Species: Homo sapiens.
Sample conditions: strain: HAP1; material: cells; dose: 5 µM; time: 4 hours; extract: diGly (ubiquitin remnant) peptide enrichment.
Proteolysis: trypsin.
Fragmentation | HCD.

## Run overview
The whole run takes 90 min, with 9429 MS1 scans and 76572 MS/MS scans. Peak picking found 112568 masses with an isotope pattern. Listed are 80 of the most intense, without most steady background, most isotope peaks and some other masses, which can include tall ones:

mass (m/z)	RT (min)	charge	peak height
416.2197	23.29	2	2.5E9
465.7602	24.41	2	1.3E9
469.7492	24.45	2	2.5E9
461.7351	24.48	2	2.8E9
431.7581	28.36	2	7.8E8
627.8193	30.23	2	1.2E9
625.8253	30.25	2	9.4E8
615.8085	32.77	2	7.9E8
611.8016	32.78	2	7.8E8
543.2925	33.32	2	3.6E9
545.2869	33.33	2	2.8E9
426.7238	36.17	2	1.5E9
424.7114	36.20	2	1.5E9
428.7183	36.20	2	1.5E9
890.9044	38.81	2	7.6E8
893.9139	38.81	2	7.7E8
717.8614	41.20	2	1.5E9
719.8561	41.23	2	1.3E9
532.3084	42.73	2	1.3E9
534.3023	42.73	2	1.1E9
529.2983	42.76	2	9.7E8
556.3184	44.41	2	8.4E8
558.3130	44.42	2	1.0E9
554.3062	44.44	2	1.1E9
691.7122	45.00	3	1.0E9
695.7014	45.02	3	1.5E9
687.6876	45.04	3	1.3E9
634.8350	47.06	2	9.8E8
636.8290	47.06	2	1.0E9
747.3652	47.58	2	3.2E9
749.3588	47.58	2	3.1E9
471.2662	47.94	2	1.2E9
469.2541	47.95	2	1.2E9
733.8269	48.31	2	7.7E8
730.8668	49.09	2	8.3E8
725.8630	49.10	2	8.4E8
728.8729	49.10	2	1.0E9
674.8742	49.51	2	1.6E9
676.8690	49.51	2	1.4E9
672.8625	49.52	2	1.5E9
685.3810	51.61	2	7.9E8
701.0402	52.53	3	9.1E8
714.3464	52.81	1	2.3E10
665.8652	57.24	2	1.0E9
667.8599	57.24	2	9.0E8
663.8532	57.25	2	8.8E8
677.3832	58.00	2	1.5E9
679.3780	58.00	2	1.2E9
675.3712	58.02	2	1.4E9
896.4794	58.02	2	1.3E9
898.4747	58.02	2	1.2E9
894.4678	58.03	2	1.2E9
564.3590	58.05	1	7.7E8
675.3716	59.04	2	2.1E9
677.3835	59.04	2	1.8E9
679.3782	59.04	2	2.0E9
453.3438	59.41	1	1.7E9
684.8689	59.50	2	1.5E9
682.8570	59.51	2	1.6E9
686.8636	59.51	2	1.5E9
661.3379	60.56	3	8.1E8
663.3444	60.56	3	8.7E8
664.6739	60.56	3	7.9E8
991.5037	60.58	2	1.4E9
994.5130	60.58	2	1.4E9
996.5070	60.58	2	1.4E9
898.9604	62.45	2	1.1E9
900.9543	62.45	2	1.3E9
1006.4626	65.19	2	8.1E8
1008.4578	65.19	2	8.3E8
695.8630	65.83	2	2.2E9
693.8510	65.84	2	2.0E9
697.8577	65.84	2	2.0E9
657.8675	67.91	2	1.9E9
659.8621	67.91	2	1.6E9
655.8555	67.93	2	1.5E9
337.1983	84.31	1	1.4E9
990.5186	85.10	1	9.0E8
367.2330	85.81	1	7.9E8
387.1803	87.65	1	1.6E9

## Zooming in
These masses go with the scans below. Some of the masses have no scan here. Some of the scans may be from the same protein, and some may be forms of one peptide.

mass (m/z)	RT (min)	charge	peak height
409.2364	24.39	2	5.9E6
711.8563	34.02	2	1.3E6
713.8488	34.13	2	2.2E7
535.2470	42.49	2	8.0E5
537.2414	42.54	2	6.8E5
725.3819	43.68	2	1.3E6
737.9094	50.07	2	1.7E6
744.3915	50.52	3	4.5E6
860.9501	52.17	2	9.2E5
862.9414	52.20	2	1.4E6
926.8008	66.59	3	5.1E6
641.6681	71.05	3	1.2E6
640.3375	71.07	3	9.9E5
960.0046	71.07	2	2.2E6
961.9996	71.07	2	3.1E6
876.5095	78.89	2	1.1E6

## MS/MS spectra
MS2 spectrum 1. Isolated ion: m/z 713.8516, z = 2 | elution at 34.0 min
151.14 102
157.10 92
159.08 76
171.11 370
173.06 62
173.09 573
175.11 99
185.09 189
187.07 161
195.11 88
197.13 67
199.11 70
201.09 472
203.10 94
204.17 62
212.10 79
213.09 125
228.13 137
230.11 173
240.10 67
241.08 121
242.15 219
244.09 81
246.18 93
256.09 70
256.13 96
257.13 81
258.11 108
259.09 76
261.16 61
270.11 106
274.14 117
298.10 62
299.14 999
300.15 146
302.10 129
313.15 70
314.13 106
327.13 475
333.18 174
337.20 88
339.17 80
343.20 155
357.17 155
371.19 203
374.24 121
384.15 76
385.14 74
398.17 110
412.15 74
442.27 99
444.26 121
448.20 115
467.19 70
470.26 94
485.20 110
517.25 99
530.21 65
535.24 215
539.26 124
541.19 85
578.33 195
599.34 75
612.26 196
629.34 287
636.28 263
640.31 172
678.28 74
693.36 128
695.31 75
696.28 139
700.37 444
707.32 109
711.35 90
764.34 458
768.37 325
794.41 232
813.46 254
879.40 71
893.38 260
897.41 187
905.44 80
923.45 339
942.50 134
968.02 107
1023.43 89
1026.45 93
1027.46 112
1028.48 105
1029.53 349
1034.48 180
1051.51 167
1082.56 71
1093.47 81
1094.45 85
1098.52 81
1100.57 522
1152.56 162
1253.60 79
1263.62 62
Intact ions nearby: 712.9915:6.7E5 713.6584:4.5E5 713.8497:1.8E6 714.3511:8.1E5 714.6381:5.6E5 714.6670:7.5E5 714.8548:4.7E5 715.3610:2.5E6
Putative peptide: YYASEIAGQTTSK[+8.0142], probability 0.99
From: Short/branched chain specific acyl-CoA dehydrogenase, mitochondrial (ACADSB, P45954)
Ion assignments:
ion	m/z
a2	299.14
y11	1100.57
b2	327.13
y7	700.37
y10	1029.53
y6	629.34
y8	813.46
internal-IAG	242.15
internal-EIAG	371.19
y3	343.20
y9	942.50
y4	444.26
b3	398.17
b4	485.20
internal-AGQ	257.13
y11-H2O	1082.56
b4-H2O	467.19
y12	1263.62

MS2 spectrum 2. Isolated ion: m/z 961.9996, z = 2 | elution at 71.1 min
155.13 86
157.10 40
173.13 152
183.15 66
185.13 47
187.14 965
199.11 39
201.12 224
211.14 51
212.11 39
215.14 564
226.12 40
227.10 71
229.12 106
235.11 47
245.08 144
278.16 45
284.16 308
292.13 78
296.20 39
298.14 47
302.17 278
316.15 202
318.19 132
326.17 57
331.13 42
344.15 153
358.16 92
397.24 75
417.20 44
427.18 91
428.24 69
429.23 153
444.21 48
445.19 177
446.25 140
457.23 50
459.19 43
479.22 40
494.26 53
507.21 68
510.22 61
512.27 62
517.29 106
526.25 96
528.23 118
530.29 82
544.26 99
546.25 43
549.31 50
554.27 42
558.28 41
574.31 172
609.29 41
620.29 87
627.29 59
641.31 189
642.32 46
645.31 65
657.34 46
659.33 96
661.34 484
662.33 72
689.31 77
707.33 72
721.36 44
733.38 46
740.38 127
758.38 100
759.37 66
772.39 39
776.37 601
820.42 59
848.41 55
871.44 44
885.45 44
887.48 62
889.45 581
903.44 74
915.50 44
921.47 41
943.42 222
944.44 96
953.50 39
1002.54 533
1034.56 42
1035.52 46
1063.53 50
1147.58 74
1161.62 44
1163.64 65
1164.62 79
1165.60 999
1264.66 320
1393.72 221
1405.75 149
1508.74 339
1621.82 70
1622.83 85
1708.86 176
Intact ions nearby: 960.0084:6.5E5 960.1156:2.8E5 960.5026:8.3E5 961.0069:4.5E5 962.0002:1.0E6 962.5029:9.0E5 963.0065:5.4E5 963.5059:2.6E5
Putative peptide: TLSLDEVYLIDSGAQYK[+8.0142], probability 0.99
From: Xaa-Pro aminopeptidase 1 (XPNPEP1, Q9NQW7)
Ion assignments:
ion	m/z
y10	1165.60
a2	187.14
y7	776.37
y8	889.45
b2	215.14
y9	1002.54
y6	661.34
y13	1508.74
y11	1264.66
b3-H2O	284.16
b3	302.17
internal-LS	201.12
y12	1393.72
internal-SLD	316.15
b6-H2O	641.31
internal-SLDE	445.19
y15	1708.86
y5	574.31
y3-NH3	429.23
internal-DEV	344.15
internal-LS-CO	173.13
internal-DE	245.08
y3	446.25
y2	318.19
b7-H2O	740.38
y4	517.29
internal-LD	229.12
b7	758.38
b6	659.33
internal-LDE	358.16
y1	155.13
y14 isotope	1622.83
b5	530.29
internal-QY	292.13
b4-H2O	397.24
b8-H2O	903.44
y10-H2O	1147.58
y14	1621.82
y3-H2O	428.24
internal-DEVY	507.21
b5-H2O	512.27
internal-SLD-H2O	298.14
y8-H2O	871.44
internal-DSGA	331.13
b9	1034.56
b8	921.47
precursor-NH3 2+	953.50

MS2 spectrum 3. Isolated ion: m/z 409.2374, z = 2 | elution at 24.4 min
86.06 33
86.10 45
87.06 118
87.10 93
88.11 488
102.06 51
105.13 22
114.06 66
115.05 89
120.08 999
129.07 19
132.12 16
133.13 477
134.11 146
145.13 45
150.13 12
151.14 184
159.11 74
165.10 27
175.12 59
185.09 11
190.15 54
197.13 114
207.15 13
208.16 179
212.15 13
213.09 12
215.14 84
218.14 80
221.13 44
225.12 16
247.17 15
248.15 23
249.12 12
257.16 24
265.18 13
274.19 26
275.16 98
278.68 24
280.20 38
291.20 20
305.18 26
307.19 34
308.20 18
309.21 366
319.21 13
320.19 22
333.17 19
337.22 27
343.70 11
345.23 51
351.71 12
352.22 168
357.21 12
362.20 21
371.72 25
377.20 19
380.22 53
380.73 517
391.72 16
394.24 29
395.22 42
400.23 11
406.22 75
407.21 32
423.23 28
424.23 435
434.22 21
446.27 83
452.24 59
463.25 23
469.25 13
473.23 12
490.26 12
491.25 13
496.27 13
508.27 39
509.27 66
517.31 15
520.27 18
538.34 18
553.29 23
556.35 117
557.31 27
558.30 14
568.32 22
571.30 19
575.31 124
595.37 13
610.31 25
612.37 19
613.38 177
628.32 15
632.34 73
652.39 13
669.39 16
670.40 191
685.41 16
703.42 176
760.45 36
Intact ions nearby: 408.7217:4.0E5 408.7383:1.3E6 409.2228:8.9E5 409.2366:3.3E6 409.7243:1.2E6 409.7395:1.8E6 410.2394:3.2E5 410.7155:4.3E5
Putative peptide: no confident match

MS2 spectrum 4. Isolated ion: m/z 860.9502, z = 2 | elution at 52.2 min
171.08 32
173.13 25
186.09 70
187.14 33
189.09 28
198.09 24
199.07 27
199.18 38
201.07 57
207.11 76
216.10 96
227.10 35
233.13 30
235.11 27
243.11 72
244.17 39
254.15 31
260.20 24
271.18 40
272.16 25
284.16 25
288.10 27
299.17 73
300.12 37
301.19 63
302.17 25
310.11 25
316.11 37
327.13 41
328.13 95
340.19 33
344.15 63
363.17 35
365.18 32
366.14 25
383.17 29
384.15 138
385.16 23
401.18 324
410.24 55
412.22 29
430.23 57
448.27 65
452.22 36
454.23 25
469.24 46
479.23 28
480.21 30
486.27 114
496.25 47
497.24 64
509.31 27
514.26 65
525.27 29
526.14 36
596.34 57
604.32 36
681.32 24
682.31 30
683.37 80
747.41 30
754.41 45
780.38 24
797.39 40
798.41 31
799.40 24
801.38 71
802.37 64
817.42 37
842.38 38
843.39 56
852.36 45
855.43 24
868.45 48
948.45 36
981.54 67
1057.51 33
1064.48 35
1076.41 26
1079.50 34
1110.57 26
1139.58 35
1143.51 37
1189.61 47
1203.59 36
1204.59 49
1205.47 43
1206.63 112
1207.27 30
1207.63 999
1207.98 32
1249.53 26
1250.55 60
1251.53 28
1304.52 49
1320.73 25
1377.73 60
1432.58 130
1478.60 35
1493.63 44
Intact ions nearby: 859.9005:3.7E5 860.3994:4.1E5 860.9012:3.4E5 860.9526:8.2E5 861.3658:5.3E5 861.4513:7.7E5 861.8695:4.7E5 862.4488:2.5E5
Putative peptide: TNQGIPELNASSVGMAK[+4.0251], probability 0.99
From: Phosphorylase b kinase regulatory subunit alpha, liver isoform (PHKA2, P46019)
Ion assignments:
ion	m/z
y12	1207.63
b4	401.18
b4-NH3	384.15
a5	486.27
b2	216.10
y7	683.37
internal-QGI	299.17
internal-NQ	243.11
internal-QG	186.09
y10	981.54
b5	514.26
b5-NH3	497.24
b3	344.15
y14	1377.73
y6	596.34
y4	410.24
y9	868.45
b5-H2O	496.25
y12-H2O	1189.61
y8	754.41
b3-NH3	327.13
y12 2+	604.32
internal-PE	227.10
internal-IPE	340.19
b4-H2O	383.17
internal-PELNA	525.27
b2-NH3	199.07
y5	509.31
y11	1110.57
internal-PELN	454.23
y13	1320.73
b2-H2O	198.09

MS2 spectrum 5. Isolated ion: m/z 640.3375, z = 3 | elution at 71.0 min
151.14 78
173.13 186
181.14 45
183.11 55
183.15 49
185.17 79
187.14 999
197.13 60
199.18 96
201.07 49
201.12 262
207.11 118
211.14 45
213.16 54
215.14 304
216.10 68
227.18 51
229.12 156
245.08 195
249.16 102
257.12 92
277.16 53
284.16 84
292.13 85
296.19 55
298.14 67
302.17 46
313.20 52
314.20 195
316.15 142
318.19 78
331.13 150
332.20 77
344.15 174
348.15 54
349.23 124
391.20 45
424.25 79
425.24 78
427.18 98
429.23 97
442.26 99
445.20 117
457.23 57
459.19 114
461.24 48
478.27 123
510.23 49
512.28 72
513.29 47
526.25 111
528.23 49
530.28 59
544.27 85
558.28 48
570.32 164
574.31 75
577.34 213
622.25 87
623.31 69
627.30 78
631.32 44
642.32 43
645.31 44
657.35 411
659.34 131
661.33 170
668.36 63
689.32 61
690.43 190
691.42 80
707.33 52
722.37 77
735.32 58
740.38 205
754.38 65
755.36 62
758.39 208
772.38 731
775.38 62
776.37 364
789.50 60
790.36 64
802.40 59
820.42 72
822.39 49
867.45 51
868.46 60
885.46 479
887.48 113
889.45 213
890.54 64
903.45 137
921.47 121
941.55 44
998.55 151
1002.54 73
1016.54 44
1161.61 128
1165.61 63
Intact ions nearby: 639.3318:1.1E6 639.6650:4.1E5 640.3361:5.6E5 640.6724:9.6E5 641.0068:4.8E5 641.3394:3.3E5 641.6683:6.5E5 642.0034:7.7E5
Compared with scan 2, this peptide measures about 3.99 Da lighter. The peaks in common include that scan's b2, b3, b5, b6, b7 and b8. Shifted by that mass: that scan's y1 to 151.14, y2 to 314.20, y3 to 442.26, y4 to 513.29, y5 to 570.32.
Putative peptide: TLSLDEVYLIDSGAQYK[+4.0251], probability 0.99
From: Xaa-Pro aminopeptidase 1 (XPNPEP1, Q9NQW7)
Ion assignments:
ion	m/z
a2	187.14
y7	772.38
y8	885.46
y6	657.35
b2	215.14
internal-LS	201.12
b7	758.39
b7-H2O	740.38
internal-DE	245.08
y2	314.20
internal-LS-CO	173.13
internal-DEV	344.15
y5	570.32
internal-LD	229.12
y9	998.55
internal-DSGA	331.13
internal-SLD	316.15
b8-H2O	903.45
b6	659.34
y10	1161.61
b8	921.47
internal-SLDE	445.20
internal-YL-CO	249.16
y3	442.26
internal-LI-CO	199.18
internal-GAQ	257.12
internal-QY	292.13
b3-H2O	284.16
y3-H2O	424.25
y1	151.14
y3-NH3	425.24
internal-SGA	216.10
internal-SLD-H2O	298.14
y7-H2O	754.38
y7-NH3	755.36
b2-H2O	197.13
b5	530.28
internal-LDEV	457.23
y2-H2O	296.19
internal-LS-H2O	183.11
internal-YL	277.16
y8-H2O	867.45
internal-LI	227.18
y4	513.29
b3	302.17
b9-H2O	1016.54

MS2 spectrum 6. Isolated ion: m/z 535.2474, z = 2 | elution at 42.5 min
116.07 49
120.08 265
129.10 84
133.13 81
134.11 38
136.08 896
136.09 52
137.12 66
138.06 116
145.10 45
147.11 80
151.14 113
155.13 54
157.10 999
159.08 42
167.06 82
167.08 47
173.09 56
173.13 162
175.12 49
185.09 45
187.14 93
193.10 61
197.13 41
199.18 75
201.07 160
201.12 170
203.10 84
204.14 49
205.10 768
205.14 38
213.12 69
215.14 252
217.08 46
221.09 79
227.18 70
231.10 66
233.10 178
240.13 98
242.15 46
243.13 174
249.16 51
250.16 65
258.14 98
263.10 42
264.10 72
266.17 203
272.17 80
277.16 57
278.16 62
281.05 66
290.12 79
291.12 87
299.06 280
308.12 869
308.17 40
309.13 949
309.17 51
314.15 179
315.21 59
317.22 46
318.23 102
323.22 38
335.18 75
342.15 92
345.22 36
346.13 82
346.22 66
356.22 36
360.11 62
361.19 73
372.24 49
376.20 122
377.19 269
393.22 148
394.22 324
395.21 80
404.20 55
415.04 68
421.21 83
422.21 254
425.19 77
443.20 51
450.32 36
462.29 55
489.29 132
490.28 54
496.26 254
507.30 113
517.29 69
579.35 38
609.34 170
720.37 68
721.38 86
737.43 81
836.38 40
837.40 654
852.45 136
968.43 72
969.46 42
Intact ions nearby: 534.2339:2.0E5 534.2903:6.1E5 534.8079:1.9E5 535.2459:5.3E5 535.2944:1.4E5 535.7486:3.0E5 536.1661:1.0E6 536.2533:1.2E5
Putative peptide: TMC[+125.0477]LTEDK[+4.0251], probability 0.90
From: Zinc finger C3HC-type protein 1 (ZC3HC1, Q86WB0)
Ion assignments:
ion	m/z
a2	205.10
y6	837.40
y3-H2O	377.19
y4	496.26
y2	266.17
b2	233.10
y5	609.34
y1	151.14
internal-TED	346.13
y1-H2O	133.13
y3	395.21
internal-C[+125.0477]LT-H2O	425.19
y7	968.43
internal-C[+125.0477]LT	443.20
y1-NH3	134.11

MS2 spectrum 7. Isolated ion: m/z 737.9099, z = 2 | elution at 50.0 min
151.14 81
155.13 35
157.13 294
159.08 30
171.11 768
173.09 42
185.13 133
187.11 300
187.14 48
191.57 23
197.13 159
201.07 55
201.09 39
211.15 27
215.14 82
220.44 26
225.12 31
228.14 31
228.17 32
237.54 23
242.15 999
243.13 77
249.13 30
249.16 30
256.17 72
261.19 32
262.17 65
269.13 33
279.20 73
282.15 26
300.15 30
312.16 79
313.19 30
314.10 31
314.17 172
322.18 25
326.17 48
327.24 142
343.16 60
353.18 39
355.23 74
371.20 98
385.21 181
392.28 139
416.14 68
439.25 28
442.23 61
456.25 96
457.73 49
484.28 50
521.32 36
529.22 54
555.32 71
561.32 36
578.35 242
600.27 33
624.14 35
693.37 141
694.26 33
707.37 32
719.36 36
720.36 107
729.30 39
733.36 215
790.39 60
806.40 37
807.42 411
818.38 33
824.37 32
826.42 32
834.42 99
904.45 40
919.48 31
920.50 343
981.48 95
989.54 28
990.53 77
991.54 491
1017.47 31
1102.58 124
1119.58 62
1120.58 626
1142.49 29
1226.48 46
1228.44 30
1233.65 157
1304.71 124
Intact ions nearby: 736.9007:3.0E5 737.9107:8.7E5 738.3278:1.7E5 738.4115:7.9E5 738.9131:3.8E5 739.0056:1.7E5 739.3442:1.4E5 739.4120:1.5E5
Putative peptide: VAAIEALNDGELQK[+4.0251], probability 0.99
From: Hsc70-interacting protein (ST13, P50502) (or a close relative)
Ion assignments:
ion	m/z
b3	242.15
b2	171.11
y10	1120.58
y9	991.54
y7	807.42
y8	920.50
internal-AI-CO	157.13
y5	578.35
internal-AAIE	385.21
internal-AIE	314.17
y11	1233.65
a4	327.24
y6	693.37
y3	392.28
internal-AI	185.13
y10-H2O	1102.58
y12	1304.71
internal-ELQ	371.20
internal-IE-CO	215.14
y1	151.14
internal-IE	243.13
b4	355.23
y2	279.20
internal-AAI	256.17
b6	555.32
internal-NDGE	416.14
y2-NH3	262.17
internal-LND	343.16
y7-NH3	790.39
b5	484.28
internal-EA-CO	173.09
internal-ELQ-H2O	353.18
internal-EA	201.09
y5-NH3	561.32
y4	521.32
internal-LN	228.14
internal-IE-H2O	225.12
internal-GEL	300.15
internal-GEL-H2O	282.15

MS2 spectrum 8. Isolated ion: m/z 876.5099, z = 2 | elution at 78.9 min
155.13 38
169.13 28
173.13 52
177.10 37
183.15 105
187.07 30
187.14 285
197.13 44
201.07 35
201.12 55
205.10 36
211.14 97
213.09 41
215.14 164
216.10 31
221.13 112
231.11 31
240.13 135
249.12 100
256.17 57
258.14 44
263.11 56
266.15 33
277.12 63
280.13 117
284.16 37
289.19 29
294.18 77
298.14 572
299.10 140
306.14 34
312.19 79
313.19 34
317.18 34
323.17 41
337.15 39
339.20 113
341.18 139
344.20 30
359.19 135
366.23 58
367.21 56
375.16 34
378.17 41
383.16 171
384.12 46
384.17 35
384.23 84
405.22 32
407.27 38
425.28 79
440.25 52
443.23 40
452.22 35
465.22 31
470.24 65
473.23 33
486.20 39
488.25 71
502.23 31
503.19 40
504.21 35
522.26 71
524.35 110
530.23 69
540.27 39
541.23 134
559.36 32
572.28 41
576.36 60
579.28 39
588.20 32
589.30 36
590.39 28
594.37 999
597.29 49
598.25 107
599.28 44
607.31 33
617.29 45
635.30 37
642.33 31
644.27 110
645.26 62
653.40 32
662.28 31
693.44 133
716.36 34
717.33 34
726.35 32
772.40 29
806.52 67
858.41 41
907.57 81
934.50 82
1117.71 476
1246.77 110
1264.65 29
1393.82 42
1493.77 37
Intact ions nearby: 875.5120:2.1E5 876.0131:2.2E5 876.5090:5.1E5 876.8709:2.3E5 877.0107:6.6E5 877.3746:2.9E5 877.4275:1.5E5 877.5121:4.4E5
Putative peptide: GSLTFEPLTLVPIQTK[+8.0142], probability 0.99
From: Xaa-Pro aminopeptidase 1 (XPNPEP1, Q9NQW7)
Ion assignments:
ion	m/z
y5	594.37
y10	1117.71
b4-H2O	341.18
b3-H2O	240.13
b4	359.19
y6	693.44
internal-PIQ	339.20
y11	1246.77
internal-PLTLV	524.35
y3	384.23
y8	907.57
internal-PLT	312.19
internal-PLTL	425.28
internal-PLT-H2O	294.18
b5-H2O	488.25
y7	806.52
y5-H2O	576.36
y3-H2O	366.23
y2	256.17
y3-NH3	367.21
internal-PIQT	440.25
b6-H2O	617.29
b3	258.14
y12	1393.82
internal-TFE	378.17
y1	155.13
b6	635.30
a6	607.31
y10 2+	559.36

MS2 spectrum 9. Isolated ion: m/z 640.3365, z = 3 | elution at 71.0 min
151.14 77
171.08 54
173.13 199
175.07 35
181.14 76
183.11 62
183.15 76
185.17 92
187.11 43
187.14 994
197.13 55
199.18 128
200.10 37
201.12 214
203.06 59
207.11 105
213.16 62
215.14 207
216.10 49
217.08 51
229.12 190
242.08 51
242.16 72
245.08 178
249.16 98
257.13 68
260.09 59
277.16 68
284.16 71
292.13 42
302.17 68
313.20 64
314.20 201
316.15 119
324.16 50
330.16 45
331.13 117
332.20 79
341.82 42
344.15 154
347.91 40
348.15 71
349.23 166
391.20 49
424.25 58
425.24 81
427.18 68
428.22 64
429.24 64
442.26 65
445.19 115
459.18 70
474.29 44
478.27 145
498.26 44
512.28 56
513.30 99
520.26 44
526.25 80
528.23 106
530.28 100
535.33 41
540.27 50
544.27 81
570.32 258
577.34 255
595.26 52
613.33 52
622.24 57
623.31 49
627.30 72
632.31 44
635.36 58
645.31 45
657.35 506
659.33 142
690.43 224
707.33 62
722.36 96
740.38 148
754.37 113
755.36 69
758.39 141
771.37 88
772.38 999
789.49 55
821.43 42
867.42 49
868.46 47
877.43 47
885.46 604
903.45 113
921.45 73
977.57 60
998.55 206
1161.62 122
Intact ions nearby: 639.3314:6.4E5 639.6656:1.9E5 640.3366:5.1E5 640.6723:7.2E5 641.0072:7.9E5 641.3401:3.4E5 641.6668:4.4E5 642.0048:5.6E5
The same precursor as scan 5 and at about the same time. Shared peaks include that scan's y3, y4, y5, y6, y7, y8, y9 and y10.
Putative peptide: TLSLDEVYLIDSGAQYK[+4.0251], probability 0.99
From: Xaa-Pro aminopeptidase 1 (XPNPEP1, Q9NQW7)
Ion assignments:
ion	m/z
y7	772.38
a2	187.14
y8	885.46
y6	657.35
y5	570.32
internal-LS	201.12
b2	215.14
y9	998.55
y2	314.20
internal-LS-CO	173.13
internal-LD	229.12
internal-DE	245.08
b7-H2O	740.38
b6	659.33
b7	758.39
y10	1161.62
internal-SLD	316.15
internal-DSGA	331.13
internal-SLDE	445.19
y7-H2O	754.37
b8-H2O	903.45
b5	530.28
y4	513.30
internal-YL-CO	249.16
y3-NH3	425.24
y1	151.14
b8	921.45
b3-H2O	284.16
y7-NH3	755.36
internal-GAQ	257.13
b3	302.17
internal-YL	277.16
y3	442.26
internal-LS-H2O	183.11
internal-DSG	260.09
y3-H2O	424.25
b5-H2O	512.28
b2-H2O	197.13
internal-DSG-H2O	242.08
internal-DE-CO	217.08
internal-SGA	216.10
internal-QY	292.13
internal-AQ	200.10

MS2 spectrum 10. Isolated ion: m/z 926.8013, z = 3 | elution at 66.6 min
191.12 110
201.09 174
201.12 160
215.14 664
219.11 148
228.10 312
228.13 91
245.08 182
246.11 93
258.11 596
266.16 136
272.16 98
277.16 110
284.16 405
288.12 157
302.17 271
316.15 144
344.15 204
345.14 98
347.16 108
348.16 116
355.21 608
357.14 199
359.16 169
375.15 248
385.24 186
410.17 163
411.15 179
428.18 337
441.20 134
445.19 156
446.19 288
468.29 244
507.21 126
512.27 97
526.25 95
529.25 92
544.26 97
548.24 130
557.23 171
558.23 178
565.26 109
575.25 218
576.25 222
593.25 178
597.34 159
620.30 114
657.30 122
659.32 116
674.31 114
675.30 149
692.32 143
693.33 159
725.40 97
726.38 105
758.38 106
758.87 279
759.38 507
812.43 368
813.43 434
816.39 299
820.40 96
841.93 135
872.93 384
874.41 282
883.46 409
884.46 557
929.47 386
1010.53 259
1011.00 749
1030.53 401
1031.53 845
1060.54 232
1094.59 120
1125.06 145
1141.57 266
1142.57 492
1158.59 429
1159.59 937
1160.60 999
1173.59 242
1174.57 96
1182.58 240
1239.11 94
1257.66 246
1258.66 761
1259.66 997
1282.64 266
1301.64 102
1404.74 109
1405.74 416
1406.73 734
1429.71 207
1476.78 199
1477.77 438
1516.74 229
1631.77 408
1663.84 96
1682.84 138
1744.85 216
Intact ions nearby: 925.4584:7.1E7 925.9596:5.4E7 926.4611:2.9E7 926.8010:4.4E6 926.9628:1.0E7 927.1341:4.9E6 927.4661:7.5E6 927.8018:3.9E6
Compared with scan 2, this peptide measures about 855.40 Da heavier. The peaks in common include that scan's b2, b3 and b6. Moved by the same mass: that scan's y1 to 1010.53 (y9 here), y2 to 1173.59 (y10 here), y3 to 1301.64 (y11 here), y5 to 1429.71 (y13 here), y6 to 1516.74 (y14 here).
Putative peptide: TLSLDEVYLIDSGAQYK[+8.0142]DGTTDVTR[+10.0083], probability 0.99
From: Xaa-Pro aminopeptidase 1 (XPNPEP1, Q9NQW7)
Ion assignments:
ion	m/z
y18 2+	1011.00
b2	215.14
y7	759.38
y15	1631.77
b3-H2O	284.16
y17 2+	929.47
y16 2+	872.93
y15 2+	816.39
y8	874.41
y14 2+	758.87
b3	302.17
y23 2+	1282.64
y9	1010.53
internal-DGTT	375.15
y10	1173.59
y21 2+	1182.58
y19 2+	1060.54
y14	1516.74
y16	1744.85
y13	1429.71
internal-DEV	344.15
y3	385.24
internal-SLDE	445.19
y20 2+	1125.06
internal-SLD	316.15
internal-DEVY	507.21
b6	659.32
y11	1301.64
b5-H2O	512.27
y22 2+	1239.11

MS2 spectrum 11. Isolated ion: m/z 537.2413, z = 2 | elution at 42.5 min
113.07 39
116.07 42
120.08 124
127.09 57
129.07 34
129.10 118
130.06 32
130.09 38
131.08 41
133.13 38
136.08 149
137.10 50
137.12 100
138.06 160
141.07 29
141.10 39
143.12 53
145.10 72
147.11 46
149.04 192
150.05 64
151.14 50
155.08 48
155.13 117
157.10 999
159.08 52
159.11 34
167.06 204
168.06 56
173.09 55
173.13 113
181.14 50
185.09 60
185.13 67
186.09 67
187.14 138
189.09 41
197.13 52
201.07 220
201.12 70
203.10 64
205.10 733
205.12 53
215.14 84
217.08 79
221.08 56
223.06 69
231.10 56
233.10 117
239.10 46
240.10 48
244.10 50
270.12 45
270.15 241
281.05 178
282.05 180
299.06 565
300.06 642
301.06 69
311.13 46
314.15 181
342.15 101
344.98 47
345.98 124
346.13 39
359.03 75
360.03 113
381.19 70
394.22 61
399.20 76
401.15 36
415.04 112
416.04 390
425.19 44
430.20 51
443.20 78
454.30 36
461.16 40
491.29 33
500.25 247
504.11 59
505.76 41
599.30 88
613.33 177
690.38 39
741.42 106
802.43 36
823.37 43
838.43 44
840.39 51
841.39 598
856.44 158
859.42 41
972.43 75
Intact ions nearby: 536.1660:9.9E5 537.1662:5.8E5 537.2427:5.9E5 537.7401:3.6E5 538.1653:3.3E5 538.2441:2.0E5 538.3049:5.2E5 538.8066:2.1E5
Compared with scan 6, this peptide measures about 3.99 Da heavier. Recurring here: that scan's b2. Moved by the same mass: that scan's y1 to 155.13, y2 to 270.15, y3 to 399.20, y4 to 500.25, y5 to 613.33.
Putative peptide: TMC[+125.0477]LTEDK[+8.0142], probability 0.90
From: Zinc finger C3HC-type protein 1 (ZC3HC1, Q86WB0)
Ion assignments:
ion	m/z
a2	205.10
y6	841.39
y4	500.25
y2	270.15
y5	613.33
y1	155.13
b2	233.10
y1-H2O	137.12
internal-C[+125.0477]LT	443.20
y3	399.20
y7	972.43
y3-H2O	381.19
internal-C[+125.0477]LT-H2O	425.19
y6-H2O	823.37
b3	461.16
internal-TED	346.13

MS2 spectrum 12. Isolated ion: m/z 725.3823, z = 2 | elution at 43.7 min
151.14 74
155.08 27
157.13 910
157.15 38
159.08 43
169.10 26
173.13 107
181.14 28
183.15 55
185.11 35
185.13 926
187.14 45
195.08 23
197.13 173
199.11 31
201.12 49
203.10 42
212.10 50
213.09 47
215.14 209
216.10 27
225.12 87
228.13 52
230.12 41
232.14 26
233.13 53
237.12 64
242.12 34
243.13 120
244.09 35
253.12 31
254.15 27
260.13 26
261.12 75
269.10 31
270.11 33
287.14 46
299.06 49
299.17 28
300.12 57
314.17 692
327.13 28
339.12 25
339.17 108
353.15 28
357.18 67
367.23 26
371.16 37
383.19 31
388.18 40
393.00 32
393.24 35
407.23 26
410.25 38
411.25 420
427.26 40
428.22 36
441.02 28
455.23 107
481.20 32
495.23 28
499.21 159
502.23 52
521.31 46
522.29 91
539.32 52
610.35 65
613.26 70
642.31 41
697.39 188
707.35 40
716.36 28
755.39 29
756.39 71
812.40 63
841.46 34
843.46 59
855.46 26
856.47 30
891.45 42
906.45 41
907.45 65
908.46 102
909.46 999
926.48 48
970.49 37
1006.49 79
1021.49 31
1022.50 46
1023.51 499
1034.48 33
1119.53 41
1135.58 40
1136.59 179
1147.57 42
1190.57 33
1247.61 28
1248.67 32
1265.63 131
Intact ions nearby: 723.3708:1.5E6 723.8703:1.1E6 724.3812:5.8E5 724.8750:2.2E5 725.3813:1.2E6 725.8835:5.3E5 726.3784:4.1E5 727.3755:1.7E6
Putative peptide: AIEINPDSAQPYK[+4.0251], probability 0.99
From: Hsc70-interacting protein (ST13, P50502) (or a close relative)
Ion assignments:
ion	m/z
y8	909.46
b2	185.13
a2	157.13
b3	314.17
y9	1023.51
y3	411.25
internal-IE-CO	215.14
y6	697.39
y10	1136.59
internal-PDSAQ	499.21
y11	1265.63
internal-IE	243.13
internal-EIN-H2O	339.17
y8 2+	455.23
y4-NH3	522.29
internal-IE-H2O	225.12
y9-NH3	1006.49
internal-PY	261.12
y1	151.14
internal-EIN	357.18
y5	610.35
y7	812.40
internal-PDS	300.12
internal-PY-CO	233.13
y4	539.32
internal-IN	228.13
internal-NP	212.10
internal-PD	213.09
y4-H2O	521.31
internal-SAQ	287.14
internal-SA	159.08
y8-H2O	891.45
b11-NH3	1119.53
b4	427.26
internal-PDSA	371.16
y3-H2O	393.24
b10-H2O	1021.49
internal-NPD	327.13
y11-H2O	1247.61

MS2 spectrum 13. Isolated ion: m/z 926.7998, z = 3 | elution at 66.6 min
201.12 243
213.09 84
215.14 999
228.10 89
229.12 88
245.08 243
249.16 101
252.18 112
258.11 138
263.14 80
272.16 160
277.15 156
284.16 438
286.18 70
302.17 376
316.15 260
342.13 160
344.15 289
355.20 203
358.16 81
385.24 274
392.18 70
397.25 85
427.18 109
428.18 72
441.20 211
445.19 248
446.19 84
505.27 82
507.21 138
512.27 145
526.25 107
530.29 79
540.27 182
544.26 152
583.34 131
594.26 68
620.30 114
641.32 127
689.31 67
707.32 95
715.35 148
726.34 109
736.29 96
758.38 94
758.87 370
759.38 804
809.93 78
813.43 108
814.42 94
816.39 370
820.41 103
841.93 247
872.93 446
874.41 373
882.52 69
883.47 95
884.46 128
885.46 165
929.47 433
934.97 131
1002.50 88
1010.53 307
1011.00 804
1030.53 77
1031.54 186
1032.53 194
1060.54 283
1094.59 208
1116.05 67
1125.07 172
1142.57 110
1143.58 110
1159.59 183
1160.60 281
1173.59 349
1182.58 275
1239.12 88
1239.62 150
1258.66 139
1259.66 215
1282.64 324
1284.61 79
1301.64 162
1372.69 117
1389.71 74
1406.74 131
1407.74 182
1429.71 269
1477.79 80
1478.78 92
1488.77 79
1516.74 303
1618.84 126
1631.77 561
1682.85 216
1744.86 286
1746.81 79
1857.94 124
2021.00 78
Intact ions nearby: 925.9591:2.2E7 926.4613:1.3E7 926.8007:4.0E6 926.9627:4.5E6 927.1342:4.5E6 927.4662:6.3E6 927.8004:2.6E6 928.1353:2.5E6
Same precursor as scan 10 and at about the same time. Shared peaks include that scan's y16 2+, y17 2+, y18 2+, y19 2+, y20 2+, y21 2+, y22 2+ and y23 2+.
Putative peptide: TLSLDEVYLIDSGAQYK[+8.0142]DGTTDVTR[+10.0083], probability 0.99
From: Xaa-Pro aminopeptidase 1 (XPNPEP1, Q9NQW7)
Ion assignments:
ion	m/z
b2	215.14
y18 2+	1011.00
y7	759.38
y15	1631.77
y16 2+	872.93
b3-H2O	284.16
y17 2+	929.47
b3	302.17
y8	874.41
y14 2+	758.87
y15 2+	816.39
y10	1173.59
y23 2+	1282.64
y9	1010.53
y14	1516.74
internal-DEV	344.15
y16	1744.86
y19 2+	1060.54
y21 2+	1182.58
y3	385.24
y13	1429.71
internal-SLD	316.15
internal-SLDE	445.19
internal-LS	201.12
internal-DE	245.08
y20 2+	1125.07
y11	1301.64
internal-YL	277.15
y22 2+ isotope	1239.62
y13 2+	715.35
b5-H2O	512.27
internal-DEVY	507.21
b6-H2O	641.32
y17	1857.94
y12	1372.69
internal-YL-CO	249.16
b7	758.38
y18-NH3 2+	1002.50
internal-LD	229.12
y22 2+	1239.12
b4-H2O	397.25
internal-VY	263.14
b5	530.29
y11-NH3	1284.61
y18	2021.00
internal-EVY	392.18
y2	286.18
y20-H2O 2+	1116.05

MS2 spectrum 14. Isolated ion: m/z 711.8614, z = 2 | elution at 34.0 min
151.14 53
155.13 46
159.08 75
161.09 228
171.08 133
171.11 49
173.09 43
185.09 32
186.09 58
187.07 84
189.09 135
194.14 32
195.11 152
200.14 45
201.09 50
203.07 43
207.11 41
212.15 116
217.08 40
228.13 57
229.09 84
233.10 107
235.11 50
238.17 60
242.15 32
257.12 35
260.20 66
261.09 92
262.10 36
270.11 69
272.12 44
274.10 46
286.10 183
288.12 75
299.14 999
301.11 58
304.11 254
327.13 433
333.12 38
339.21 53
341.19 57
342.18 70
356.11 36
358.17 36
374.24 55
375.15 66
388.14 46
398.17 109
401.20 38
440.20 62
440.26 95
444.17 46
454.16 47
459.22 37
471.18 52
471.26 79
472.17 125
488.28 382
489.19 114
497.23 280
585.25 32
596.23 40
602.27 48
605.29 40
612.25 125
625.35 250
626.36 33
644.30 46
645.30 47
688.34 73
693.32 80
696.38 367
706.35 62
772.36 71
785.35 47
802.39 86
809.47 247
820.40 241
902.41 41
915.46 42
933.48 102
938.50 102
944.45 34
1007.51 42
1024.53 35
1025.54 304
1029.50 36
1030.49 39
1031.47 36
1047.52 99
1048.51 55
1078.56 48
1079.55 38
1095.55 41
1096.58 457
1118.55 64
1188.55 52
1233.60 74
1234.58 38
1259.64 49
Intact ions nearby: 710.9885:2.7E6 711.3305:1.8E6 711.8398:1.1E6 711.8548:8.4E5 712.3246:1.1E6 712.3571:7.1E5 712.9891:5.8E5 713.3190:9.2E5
Against scan 1, this peptide measures about 3.98 Da lighter. Recurring here: that scan's b2 and b3. Shifted by that mass: scan 1's y3 to 339.21, y4 to 440.26, y6 to 625.35, y7 to 696.38, y8 to 809.47.
Putative peptide: YYASEIAGQTTSK[+4.0251], probability 0.99
From: Short/branched chain specific acyl-CoA dehydrogenase, mitochondrial (ACADSB, P45954)
Ion assignments:
ion	m/z
a2	299.14
y11	1096.58
b2	327.13
y7	696.38
y10	1025.54
y6	625.35
y8	809.47
b3	398.17
y9	938.50
y4	440.26
internal-ASE	288.12
internal-ASE-H2O	270.11
y2	238.17
y3	339.21
y1	151.14
y12	1259.64
y11-H2O	1078.56
b5-H2O	596.23
y11-NH3	1079.55
internal-AGQT	358.17
internal-AGQ	257.12
internal-IAG	242.15

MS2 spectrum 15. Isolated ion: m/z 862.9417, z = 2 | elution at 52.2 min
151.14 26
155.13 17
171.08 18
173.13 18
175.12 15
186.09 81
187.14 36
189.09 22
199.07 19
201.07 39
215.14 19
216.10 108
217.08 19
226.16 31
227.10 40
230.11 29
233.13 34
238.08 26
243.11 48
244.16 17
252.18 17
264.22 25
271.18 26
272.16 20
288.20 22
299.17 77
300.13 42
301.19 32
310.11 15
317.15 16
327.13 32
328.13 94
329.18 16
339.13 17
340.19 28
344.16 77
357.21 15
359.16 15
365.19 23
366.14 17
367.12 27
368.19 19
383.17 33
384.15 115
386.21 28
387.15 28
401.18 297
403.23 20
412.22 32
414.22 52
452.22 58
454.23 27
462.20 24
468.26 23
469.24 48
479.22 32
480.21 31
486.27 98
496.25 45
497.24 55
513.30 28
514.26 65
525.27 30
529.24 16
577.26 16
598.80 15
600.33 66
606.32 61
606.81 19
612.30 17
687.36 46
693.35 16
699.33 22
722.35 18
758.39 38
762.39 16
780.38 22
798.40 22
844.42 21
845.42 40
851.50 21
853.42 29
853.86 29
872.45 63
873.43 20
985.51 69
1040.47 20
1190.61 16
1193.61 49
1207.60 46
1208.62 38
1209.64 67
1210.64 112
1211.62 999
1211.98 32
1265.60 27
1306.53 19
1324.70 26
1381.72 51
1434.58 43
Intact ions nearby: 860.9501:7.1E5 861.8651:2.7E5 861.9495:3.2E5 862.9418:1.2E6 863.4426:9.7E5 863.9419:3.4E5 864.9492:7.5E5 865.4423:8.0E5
Relative to scan 4, this peptide measures about 3.98 Da heavier. The peaks in common include that scan's b2, b3, b4 and b5. Shifted by that mass: scan 4's y4 to 414.22, y5 to 513.30, y6 to 600.33, y7 to 687.36, y8 to 758.39.
Putative peptide: TNQGIPELNASSVGMAK[+8.0142], probability 0.99
From: Phosphorylase b kinase regulatory subunit alpha, liver isoform (PHKA2, P46019)
Ion assignments:
ion	m/z
y12	1211.62
b4	401.18
b4-NH3	384.15
b2	216.10
a5	486.27
internal-QG	186.09
internal-QGI	299.17
b3	344.16
y10	985.51
y6	600.33
b5	514.26
y9	872.45
y12 2+	606.32
b5-NH3	497.24
y4	414.22
y14	1381.72
y12-H2O	1193.61
internal-NQ	243.11
y7	687.36
b5-H2O	496.25
internal-PE	227.10
y8	758.39
b4-H2O	383.17
b3-NH3	327.13
y2	226.16
internal-PELNA	525.27
internal-IPE	340.19
y5	513.30
internal-LNAS	386.21
internal-PELN	454.23
y13	1324.70
b2-NH3	199.07
b7-H2O	722.35
y1	155.13
internal-PELNAS	612.30
y3	357.21

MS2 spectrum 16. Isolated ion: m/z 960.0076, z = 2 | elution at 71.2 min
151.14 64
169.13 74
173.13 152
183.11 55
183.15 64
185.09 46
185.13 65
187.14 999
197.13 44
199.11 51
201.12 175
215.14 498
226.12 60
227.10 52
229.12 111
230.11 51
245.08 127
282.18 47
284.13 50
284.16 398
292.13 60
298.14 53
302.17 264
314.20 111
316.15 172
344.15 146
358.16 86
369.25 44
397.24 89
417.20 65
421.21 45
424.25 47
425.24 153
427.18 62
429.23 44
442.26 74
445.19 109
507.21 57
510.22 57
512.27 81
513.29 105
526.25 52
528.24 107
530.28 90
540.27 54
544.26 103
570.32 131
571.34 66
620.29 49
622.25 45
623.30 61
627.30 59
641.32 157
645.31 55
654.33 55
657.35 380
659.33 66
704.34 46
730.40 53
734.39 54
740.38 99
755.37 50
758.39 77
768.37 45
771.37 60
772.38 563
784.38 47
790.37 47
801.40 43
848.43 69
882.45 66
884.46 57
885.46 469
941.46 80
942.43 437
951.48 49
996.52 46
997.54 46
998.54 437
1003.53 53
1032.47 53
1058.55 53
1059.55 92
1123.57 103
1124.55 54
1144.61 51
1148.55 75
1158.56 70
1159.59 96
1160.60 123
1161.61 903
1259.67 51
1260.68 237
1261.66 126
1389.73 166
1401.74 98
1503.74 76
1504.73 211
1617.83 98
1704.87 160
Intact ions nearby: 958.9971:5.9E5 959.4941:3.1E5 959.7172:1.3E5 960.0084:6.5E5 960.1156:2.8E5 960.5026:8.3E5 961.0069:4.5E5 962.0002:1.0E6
The same neutral mass as scan 5, at another charge and at about the same time. Recurring here: scan 5's y2, y3, y5, y6, y7, y8, y9 and y10.
Putative peptide: TLSLDEVYLIDSGAQYK[+4.0251], probability 0.99
From: Xaa-Pro aminopeptidase 1 (XPNPEP1, Q9NQW7)
Ion assignments:
ion	m/z
a2	187.14
y10	1161.61
y7	772.38
b2	215.14
y8	885.46
y9	998.54
b3-H2O	284.16
y6	657.35
b3	302.17
y11	1260.68
internal-LS	201.12
internal-SLD	316.15
y12	1389.73
y15	1704.87
b6-H2O	641.32
internal-LS-CO	173.13
internal-DEV	344.15
y5	570.32
internal-DE	245.08
internal-LD	229.12
y2	314.20
internal-SLDE	445.19
b7-H2O	740.38
y14	1617.83
b5	530.28
b4-H2O	397.24
internal-LDE	358.16
b5-H2O	512.27
b7	758.39
y3	442.26
b6	659.33
y1	151.14
internal-QY	292.13
internal-DEVY	507.21
internal-LS-H2O	183.11
a7	730.40
internal-SLD-H2O	298.14
precursor-NH3 2+	951.48
y3-H2O	424.25
internal-LSLD	429.23
b2-H2O	197.13

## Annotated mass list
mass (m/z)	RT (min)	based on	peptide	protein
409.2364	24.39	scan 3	no label	-
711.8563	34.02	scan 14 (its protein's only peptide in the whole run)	YYASEIAGQTTSK[+4.0251]	ACADSB (rests on one peptide)
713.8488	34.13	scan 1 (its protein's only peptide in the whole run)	YYASEIAGQTTSK[+8.0142]	ACADSB (rests on one peptide)
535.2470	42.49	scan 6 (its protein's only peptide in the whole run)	TMC[+125.0477]LTEDK[+4.0251]	ZC3HC1 (rests on one peptide)
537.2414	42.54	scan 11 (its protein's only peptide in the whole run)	TMC[+125.0477]LTEDK[+8.0142]	ZC3HC1 (rests on one peptide)
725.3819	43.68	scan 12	AIEINPDSAQPYK[+4.0251]	ST13 (or a close relative)
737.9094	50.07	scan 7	VAAIEALNDGELQK[+4.0251]	ST13 (or a close relative)
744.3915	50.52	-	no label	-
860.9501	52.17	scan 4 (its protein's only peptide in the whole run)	TNQGIPELNASSVGMAK[+4.0251]	PHKA2 (rests on one peptide)
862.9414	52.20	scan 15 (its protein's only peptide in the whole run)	TNQGIPELNASSVGMAK[+8.0142]	PHKA2 (rests on one peptide)
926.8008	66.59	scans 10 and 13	TLSLDEVYLIDSGAQYK[+8.0142]DGTTDVTR[+10.0083]	XPNPEP1
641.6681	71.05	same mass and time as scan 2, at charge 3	TLSLDEVYLIDSGAQYK[+8.0142]	XPNPEP1
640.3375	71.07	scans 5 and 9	TLSLDEVYLIDSGAQYK[+4.0251]	XPNPEP1
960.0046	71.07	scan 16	TLSLDEVYLIDSGAQYK[+4.0251]	XPNPEP1
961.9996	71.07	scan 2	TLSLDEVYLIDSGAQYK[+8.0142]	XPNPEP1
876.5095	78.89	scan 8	GSLTFEPLTLVPIQTK[+8.0142]	XPNPEP1

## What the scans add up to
- Scans 2, 5, 8, 9, 10, 13 and 16: 3 peptides of Xaa-Pro aminopeptidase 1 (XPNPEP1, Q9NQW7). These scans cover residues 405-429 and 555-570 of its 623 residues.
- Scans 7 and 12: 2 peptides of Hsc70-interacting protein (ST13, P50502). These scans cover residues 119-132 and 174-186 of its 369 residues. Each could also come from a close relative.